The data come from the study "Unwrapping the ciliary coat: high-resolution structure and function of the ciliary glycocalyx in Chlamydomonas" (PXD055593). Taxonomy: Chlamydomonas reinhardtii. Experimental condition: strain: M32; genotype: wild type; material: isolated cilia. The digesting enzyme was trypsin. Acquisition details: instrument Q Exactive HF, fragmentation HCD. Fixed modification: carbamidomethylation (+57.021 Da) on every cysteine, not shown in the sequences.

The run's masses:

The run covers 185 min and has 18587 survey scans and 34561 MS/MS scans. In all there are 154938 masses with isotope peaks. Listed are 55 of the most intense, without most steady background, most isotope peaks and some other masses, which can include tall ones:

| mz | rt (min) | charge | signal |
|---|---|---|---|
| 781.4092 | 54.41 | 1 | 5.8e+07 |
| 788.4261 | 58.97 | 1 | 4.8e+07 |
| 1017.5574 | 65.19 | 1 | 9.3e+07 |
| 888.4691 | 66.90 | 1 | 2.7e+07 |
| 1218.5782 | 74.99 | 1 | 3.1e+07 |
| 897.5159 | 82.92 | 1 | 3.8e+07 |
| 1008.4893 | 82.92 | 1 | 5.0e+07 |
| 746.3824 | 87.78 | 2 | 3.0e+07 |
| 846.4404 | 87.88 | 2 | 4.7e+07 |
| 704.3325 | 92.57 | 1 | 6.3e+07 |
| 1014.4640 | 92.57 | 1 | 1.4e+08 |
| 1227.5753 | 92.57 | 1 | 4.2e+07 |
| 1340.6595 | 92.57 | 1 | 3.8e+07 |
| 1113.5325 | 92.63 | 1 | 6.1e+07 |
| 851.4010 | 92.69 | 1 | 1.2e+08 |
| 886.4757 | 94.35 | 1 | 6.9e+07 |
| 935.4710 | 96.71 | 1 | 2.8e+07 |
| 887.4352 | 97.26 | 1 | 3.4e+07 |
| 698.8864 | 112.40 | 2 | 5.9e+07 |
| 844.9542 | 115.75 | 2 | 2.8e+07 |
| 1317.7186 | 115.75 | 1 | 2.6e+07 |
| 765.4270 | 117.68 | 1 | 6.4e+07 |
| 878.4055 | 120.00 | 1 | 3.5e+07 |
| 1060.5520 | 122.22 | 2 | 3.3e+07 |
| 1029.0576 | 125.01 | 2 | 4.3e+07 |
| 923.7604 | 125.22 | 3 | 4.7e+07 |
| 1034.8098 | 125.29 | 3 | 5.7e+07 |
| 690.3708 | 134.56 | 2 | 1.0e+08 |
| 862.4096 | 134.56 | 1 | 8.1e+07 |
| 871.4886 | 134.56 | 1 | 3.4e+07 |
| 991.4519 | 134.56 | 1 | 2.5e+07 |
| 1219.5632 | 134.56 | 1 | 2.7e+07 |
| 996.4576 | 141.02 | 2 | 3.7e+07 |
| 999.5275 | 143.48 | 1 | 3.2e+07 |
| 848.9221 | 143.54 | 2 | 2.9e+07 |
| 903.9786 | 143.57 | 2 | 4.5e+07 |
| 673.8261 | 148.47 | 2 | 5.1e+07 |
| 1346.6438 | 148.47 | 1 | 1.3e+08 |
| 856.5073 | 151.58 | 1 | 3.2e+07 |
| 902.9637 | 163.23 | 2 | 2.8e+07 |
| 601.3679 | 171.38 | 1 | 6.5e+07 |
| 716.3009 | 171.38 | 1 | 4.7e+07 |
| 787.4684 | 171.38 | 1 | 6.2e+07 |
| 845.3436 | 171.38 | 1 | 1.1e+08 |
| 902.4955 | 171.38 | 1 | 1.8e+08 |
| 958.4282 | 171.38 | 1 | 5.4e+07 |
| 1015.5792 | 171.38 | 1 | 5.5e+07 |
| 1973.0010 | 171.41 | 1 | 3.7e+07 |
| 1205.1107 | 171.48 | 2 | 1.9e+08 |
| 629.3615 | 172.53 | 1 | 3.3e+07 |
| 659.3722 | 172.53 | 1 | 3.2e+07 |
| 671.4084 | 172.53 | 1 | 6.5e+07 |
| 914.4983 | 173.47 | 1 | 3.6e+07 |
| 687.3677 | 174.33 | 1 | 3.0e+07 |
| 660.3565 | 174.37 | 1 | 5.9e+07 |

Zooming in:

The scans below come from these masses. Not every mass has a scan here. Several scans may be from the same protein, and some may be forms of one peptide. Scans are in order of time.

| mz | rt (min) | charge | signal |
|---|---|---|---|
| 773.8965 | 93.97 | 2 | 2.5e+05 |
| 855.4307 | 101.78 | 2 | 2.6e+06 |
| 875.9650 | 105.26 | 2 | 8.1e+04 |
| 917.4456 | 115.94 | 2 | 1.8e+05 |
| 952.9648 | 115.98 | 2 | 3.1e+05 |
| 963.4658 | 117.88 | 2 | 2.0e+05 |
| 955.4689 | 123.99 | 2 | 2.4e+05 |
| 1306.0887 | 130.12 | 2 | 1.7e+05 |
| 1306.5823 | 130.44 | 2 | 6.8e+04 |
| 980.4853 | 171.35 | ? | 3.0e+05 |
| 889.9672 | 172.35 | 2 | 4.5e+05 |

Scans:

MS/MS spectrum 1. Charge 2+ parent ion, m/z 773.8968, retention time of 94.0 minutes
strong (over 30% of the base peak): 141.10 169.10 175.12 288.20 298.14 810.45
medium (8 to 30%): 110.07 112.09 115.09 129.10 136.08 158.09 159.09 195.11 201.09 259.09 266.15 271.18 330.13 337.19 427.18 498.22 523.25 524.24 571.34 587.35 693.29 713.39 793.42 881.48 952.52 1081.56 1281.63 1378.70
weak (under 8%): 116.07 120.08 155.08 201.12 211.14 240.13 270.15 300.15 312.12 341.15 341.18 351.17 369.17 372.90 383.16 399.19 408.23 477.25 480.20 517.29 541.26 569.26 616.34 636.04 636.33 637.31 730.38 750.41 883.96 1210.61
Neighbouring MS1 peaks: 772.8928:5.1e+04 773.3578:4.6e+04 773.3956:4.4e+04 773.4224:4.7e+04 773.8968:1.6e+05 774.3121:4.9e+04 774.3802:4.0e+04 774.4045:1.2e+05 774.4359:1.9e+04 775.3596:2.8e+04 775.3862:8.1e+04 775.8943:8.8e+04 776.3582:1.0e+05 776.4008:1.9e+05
Annotation:
112.09	imm(R-NH3)
141.10	a(2)
158.09	y(1)-NH3
169.10	b(2)
175.12	y(1)
195.11	int(PP)
201.09	int(AE)
240.13	int(APA)
259.09	int(EE)
266.15	b(3)
271.18	y(2)-NH3
288.20	y(2)
298.14	int(PAE)
300.15	int(ADL)
312.12	int(AEE-H2O)
330.13	int(AEE)
337.19	b(4)
369.17	int(APAE)
408.23	int(PPAAA)
427.18	int(PAEE)
498.22	int(PAEEA)
523.25	int(PPAAAD)
569.26	int(PAEEAA)
616.34	y(6)
713.39	y(7)
793.42	y(8)-NH3
810.45	y(8)
881.48	y(9)
952.52	y(10)
1081.56	y(11)
1210.61	y(12)
1281.63	y(13)
1378.70	y(14)
Call: PAPAEEAAPPAAADLR
Confidence in the match: 99%
Protein: Flagellar associated protein (CHLRE_14g614850v5, A0A2K3CXH6)

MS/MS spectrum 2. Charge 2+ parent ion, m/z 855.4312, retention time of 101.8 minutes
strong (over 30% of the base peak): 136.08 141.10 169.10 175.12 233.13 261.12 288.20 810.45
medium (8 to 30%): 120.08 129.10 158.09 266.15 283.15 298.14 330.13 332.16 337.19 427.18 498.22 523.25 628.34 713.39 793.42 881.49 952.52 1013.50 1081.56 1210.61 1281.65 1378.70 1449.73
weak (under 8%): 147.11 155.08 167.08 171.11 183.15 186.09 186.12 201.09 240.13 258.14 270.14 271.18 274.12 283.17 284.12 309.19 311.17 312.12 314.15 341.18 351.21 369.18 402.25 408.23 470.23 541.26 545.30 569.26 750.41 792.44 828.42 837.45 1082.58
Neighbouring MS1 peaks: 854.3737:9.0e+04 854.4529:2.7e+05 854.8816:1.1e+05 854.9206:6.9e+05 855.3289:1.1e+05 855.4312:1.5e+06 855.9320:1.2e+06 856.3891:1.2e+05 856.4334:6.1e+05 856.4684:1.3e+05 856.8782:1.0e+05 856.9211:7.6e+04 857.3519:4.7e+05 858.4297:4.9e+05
Compared with scan 1, this peptide measures about 163.07 Da heavier. The peaks in common include that scan's y(7), y(8), y(9), y(10), y(11), y(12), y(13) and y(14). Shifted by that mass: scan 1's b(2) to 332.16 (b(3) here).
Annotation:
136.08	imm(Y)
141.10	int(PA-CO)
158.09	y(1)-NH3
169.10	int(PA)
175.12	y(1)
201.09	int(AE)
233.13	a(2)
240.13	int(APA)
261.12	b(2)
266.15	int(PAP)
271.18	y(2)-NH3
288.20	y(2)
298.14	int(PAE)
311.17	int(PAAA)
312.12	int(AEE-H2O)
314.15	b(3)-H2O
330.13	int(AEE)
332.16	b(3)
337.19	int(PAPA)
369.18	int(APAE)
408.23	int(PPAAA)
427.18	int(PAEE)
498.22	int(PAEEA)
523.25	int(PPAAAD)
545.30	y(5)
569.26	int(PAEEAA)
713.39	y(7)
792.44	y(8)-H2O
793.42	y(8)-NH3
810.45	y(8)
881.49	y(9)
952.52	y(10)
1081.56	y(11)
1210.61	y(12)
1281.65	y(13)
1378.70	y(14)
1449.73	y(15)
Call: YPAPAEEAAPPAAADLR
Confidence in the match: 99%
Protein: Flagellar associated protein (CHLRE_14g614850v5, A0A2K3CXH6)

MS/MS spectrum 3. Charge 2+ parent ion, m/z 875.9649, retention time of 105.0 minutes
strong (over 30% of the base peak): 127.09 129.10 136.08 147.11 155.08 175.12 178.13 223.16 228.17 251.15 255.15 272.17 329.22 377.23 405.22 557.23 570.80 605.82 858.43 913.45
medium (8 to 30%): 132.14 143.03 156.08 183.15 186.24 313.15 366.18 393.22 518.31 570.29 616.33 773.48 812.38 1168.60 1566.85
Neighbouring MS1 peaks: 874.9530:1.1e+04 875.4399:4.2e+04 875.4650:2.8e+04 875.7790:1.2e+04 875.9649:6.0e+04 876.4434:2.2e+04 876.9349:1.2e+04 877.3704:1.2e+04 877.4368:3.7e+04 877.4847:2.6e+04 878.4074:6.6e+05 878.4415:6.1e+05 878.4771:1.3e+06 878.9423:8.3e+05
Annotation:
127.09	a(2)
129.10	y(1)-H2O
147.11	y(1)
155.08	b(2)
228.17	y(2)-H2O
329.22	y(3)-CH4SO
366.18	int(LHD)
377.23	a(4)
393.22	y(3)
405.22	b(4)
518.31	b(5)
570.29	b(11)²⁺
605.82	b(12)²⁺
773.48	b(8)
913.45	y(8)-CH4SO
1168.60	y(11)-CH4SO
Call: GPLHLAALHDNAFM[Oxidation]VK with an M+1 precursor
Confidence in the match: 98%
Protein: Flagellar associated protein (CHLRE_14g614850v5, A0A2K3CXH6)

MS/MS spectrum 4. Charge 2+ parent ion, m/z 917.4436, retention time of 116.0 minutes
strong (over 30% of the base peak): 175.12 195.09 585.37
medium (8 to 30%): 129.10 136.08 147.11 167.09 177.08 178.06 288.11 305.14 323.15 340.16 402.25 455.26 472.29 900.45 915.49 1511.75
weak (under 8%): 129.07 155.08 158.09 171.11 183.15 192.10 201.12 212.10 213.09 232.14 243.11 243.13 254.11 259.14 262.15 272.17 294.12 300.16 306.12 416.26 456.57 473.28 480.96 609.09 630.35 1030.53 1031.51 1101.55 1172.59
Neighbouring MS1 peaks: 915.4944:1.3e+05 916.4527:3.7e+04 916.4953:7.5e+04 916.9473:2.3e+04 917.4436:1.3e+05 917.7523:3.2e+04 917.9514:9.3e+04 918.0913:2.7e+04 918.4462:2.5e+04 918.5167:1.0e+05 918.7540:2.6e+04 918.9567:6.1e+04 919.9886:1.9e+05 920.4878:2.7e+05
Annotation:
158.09	y(1)-NH3
167.09	a(2)
175.12	y(1)
177.08	b(2)-H2O
195.09	b(2)
201.12	int(LS)
212.10	int(PN)
243.11	int(NQ)
262.15	y(2)
305.14	b(3)-H2O
306.12	b(3)-NH3
323.15	b(3)
340.16	int(QPN)
455.26	y(4)-NH3
472.29	y(4)
585.37	y(5)
915.49	y(9)
1101.55	y(11)
1172.59	y(12)
1511.75	y(15)
Call: GHQPNQAADTGGDIPLSR
Confidence in the match: 99%
Protein: Flagellar associated protein (CHLRE_14g614850v5, A0A2K3CXH6)

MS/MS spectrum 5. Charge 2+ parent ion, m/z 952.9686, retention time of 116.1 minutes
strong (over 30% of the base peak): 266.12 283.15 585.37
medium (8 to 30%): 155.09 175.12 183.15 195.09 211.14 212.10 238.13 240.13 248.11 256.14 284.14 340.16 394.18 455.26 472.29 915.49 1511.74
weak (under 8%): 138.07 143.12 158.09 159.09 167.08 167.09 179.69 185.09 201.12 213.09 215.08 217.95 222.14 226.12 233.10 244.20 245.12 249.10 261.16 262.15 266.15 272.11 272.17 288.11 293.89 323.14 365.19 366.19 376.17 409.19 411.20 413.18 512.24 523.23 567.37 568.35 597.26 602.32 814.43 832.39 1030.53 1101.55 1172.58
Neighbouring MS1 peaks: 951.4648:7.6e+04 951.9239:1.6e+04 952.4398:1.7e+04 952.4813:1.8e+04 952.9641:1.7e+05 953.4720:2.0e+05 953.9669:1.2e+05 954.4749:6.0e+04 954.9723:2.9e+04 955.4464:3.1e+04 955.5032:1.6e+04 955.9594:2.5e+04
Relative to scan 4, this peptide measures about 71.05 Da heavier. Shared peaks include that scan's y(1), y(2), y(4), y(5), y(9), y(11), y(12) and y(15).
Annotation:
158.09	y(1)-NH3
167.09	int(GH-CO)
175.12	y(1)
183.15	int(IP-CO)
195.09	int(GH)
201.12	int(LS)
211.14	int(IP)
212.10	int(PN)
226.12	int(QP)
238.13	a(3)
245.12	y(2)-NH3
248.11	b(3)-H2O
262.15	y(2)
266.12	b(3)
340.16	int(QPN)
366.19	a(4)
376.17	b(4)-H2O
394.18	b(4)
411.20	int(PNQA)
455.26	y(4)-NH3
472.29	y(4)
567.37	y(5)-H2O
585.37	y(5)
597.26	int(PNQAAD)
814.43	y(8)
915.49	y(9)
1030.53	y(10)
1101.55	y(11)
1172.58	y(12)
1511.74	y(15)
Call: AGHQPNQAADTGGDIPLSR
Confidence in the match: 99%
Protein: Flagellar associated protein (CHLRE_14g614850v5, A0A2K3CXH6)

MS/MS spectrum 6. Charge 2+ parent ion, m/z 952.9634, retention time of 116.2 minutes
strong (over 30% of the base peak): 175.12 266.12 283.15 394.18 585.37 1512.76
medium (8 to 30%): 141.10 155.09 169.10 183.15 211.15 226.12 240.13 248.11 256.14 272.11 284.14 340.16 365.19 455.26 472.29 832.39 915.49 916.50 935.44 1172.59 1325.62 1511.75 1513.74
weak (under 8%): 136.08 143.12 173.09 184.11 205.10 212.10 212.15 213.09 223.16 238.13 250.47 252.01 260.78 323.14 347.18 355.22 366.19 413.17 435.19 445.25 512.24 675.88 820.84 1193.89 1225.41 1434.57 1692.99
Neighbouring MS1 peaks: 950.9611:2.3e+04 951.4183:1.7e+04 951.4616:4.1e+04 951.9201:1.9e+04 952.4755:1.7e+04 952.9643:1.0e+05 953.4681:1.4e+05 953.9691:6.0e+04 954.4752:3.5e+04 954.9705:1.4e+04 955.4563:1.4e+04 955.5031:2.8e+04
The same precursor as scan 5 and at about the same time. The peaks in common include scan 5's b(3), b(4), y(1), y(4), y(5), y(9), y(12) and y(15).
Annotation:
175.12	y(1)
183.15	int(IP-CO)
184.11	int(PN-CO)
211.15	int(IP)
212.10	int(PN)
226.12	int(QP)
238.13	a(3)
248.11	b(3)-H2O
266.12	b(3)
340.16	int(QPN)
366.19	a(4)
394.18	b(4)
455.26	y(4)-NH3
472.29	y(4)
585.37	y(5)
915.49	y(9)
1172.59	y(12)
1511.75	y(15)
1512.76	y(15) 13C
Call: AGHQPNQAADTGGDIPLSR
Confidence in the match: 90%
Protein: Flagellar associated protein (CHLRE_14g614850v5, A0A2K3CXH6)

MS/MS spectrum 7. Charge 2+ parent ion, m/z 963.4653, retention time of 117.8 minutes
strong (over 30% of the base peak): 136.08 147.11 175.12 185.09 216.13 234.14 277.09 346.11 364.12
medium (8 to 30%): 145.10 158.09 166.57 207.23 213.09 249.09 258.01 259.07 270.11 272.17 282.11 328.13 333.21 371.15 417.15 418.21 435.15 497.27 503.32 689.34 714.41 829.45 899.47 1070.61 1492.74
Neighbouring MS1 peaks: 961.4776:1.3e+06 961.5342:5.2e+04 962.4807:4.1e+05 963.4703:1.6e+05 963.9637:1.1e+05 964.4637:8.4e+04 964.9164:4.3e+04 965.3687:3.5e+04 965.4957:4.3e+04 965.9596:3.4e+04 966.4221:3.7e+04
Annotation:
147.11	y(1)
213.09	b(2)-CH4SO
216.13	y(2)-H2O
234.14	y(2)
249.09	a(2)
259.07	b(2)-H2O
277.09	b(2)
333.21	y(3)
346.11	b(3)-H2O
364.12	b(3)
371.15	b(4)-CH4SO
417.15	b(4)-H2O
435.15	b(4)
503.32	y(5)
829.45	y(9)-CH4SO
Call: M[Oxidation]ESALEDLKDAGM[Oxidation]GLVSK
Confidence in the match: 90%
Protein: Flagellar associated protein (CHLRE_14g614850v5, A0A2K3CXH6)

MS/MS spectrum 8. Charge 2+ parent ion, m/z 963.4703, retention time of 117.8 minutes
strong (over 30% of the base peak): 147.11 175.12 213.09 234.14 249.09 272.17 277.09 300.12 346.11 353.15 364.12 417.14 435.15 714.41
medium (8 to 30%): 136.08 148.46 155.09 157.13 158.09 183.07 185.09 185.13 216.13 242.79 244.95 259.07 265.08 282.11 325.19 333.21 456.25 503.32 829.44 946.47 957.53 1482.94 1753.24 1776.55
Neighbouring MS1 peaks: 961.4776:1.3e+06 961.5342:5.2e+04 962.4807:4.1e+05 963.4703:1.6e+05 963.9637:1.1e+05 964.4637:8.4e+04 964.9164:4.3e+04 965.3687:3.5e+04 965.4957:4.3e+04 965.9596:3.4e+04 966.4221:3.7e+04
The same precursor as scan 7 and at about the same time. The peaks in common include that scan's b(2), b(3), b(4), y(1), y(2), y(3) and y(5).
Annotation:
147.11	y(1)
157.13	int(AL-CO)
185.13	int(AL)
213.09	b(2)-CH4SO
216.13	y(2)-H2O
234.14	y(2)
249.09	a(2)
259.07	b(2)-H2O
277.09	b(2)
300.12	b(3)-CH4SO
333.21	y(3)
346.11	b(3)-H2O
364.12	b(3)
417.14	b(4)-H2O
435.15	b(4)
503.32	y(5)
829.44	y(9)-CH4SO
957.53	y(10)-CH4SO
Call: M[Oxidation]ESALEDLKDAGM[Oxidation]GLVSK
Confidence in the match: 90%
Protein: Flagellar associated protein (CHLRE_14g614850v5, A0A2K3CXH6)

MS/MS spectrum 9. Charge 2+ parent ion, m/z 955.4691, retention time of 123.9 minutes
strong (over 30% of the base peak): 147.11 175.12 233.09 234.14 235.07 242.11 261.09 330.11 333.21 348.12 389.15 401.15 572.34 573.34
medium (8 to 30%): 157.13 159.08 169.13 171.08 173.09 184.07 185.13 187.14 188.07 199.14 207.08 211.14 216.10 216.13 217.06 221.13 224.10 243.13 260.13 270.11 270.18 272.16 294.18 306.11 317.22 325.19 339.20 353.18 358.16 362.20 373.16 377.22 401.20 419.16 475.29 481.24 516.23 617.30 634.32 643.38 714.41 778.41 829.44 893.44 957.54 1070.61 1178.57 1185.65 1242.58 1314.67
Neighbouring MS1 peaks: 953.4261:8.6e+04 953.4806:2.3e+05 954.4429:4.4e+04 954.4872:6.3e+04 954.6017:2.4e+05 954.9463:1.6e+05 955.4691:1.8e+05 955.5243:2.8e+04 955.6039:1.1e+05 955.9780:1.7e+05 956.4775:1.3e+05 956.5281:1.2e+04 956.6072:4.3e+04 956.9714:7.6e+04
Against scan 7, the neutral mass is about 15.99 Da lighter. Shared peaks include that scan's y(1), y(2) and y(3). Moved by the same mass: that scan's b(2) to 261.09, b(3) to 348.12, b(4) to 419.16.
Annotation:
147.11	y(1)
216.13	y(2)-H2O
233.09	a(2)
234.14	y(2)
261.09	b(2)
270.18	int(GLV)
272.16	int(SAL)
330.11	b(3)-H2O
333.21	y(3)
348.12	b(3)
358.16	int(LED)
401.15	b(4)-H2O
401.20	int(ESAL)
419.16	b(4)
643.38	y(7)-CH4SO
714.41	y(8)-CH4SO
778.41	y(8)
829.44	y(9)-CH4SO
893.44	y(9)
957.54	y(10)-CH4SO
1070.61	y(11)-CH4SO
1185.65	y(12)-CH4SO
Call: MESALEDLKDAGM[Oxidation]GLVSK
Confidence in the match: 90%
Protein: Flagellar associated protein (CHLRE_14g614850v5, A0A2K3CXH6)

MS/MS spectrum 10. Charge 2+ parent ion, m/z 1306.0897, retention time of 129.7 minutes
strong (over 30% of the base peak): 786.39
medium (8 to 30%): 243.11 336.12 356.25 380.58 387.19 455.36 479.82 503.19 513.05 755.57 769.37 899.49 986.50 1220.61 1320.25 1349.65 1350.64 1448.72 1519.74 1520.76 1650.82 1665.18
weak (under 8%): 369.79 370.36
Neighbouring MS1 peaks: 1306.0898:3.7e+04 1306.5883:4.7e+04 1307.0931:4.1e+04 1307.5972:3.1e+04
Annotation:
243.11	int(GAN)
336.12	int(YGD)
503.19	b(6)-H2O
769.37	y(9)-NH3
786.39	y(9)
899.49	y(10)
986.50	y(11)
1220.61	y(13)
1349.65	y(14)
1448.72	y(15)
1519.74	y(16)
Call: GGAYGDAGGDAAEAVESFSLPGGANGASR
Confidence in the match: 90%
Protein: Flagellar associated protein (CHLRE_14g614850v5, A0A2K3CXH6)

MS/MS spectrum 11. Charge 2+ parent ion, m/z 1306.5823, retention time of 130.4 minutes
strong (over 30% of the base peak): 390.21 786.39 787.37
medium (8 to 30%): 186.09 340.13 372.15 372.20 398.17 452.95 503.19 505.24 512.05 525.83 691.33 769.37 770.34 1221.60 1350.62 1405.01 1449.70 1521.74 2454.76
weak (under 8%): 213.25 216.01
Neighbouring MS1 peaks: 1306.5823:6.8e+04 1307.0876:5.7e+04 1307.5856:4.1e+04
Compared with scan 10, the neutral mass is about 0.99 Da heavier. Moved by the same mass: that scan's y(9) to 787.37, y(13) to 1221.60, y(15) to 1449.70.
Annotation:
186.09	b(3)
372.20	y(4)-H2O
390.21	y(4)
398.17	int(PGGAN[Deamidated])
503.19	b(6)-H2O
505.24	y(5)
769.37	y(9)-H2O
770.34	y(9)-NH3
787.37	y(9)
1221.60	y(13)
1449.70	y(15)
Call: GGAYGDAGGDAAEAVESFSLPGGAN[Deamidated]GASR
Confidence in the match: 90%
Protein: Flagellar associated protein (CHLRE_14g614850v5, A0A2K3CXH6)

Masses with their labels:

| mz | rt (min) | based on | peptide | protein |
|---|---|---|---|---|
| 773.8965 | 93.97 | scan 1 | PAPAEEAAPPAAADLR | Flagellar associated protein (A0A2K3CXH6) |
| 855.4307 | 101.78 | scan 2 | YPAPAEEAAPPAAADLR | Flagellar associated protein (A0A2K3CXH6) |
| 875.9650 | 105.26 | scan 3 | GPLHLAALHDNAFM[Oxidation]VK with an M+1 precursor | Flagellar associated protein (A0A2K3CXH6) |
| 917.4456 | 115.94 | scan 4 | GHQPNQAADTGGDIPLSR | Flagellar associated protein (A0A2K3CXH6) |
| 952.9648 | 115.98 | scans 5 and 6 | AGHQPNQAADTGGDIPLSR | Flagellar associated protein (A0A2K3CXH6) |
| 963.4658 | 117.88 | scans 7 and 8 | M[Oxidation]ESALEDLKDAGM[Oxidation]GLVSK | Flagellar associated protein (A0A2K3CXH6) |
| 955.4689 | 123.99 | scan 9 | MESALEDLKDAGM[Oxidation]GLVSK | Flagellar associated protein (A0A2K3CXH6) |
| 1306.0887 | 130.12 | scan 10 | GGAYGDAGGDAAEAVESFSLPGGANGASR | Flagellar associated protein (A0A2K3CXH6) |
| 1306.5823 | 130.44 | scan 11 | GGAYGDAGGDAAEAVESFSLPGGAN[Deamidated]GASR | Flagellar associated protein (A0A2K3CXH6) |
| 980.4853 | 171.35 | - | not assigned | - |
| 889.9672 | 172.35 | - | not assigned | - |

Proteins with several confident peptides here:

- Scans 1, 2, 3, 4, 5, 6, 7, 8, 9, 10 and 11: 7 peptides of Flagellar associated protein (CHLRE_14g614850v5, A0A2K3CXH6). These scans cover residues 429-447, 525-540, 796-824, 1209-1226 and 1282-1298 of its 2057 residues.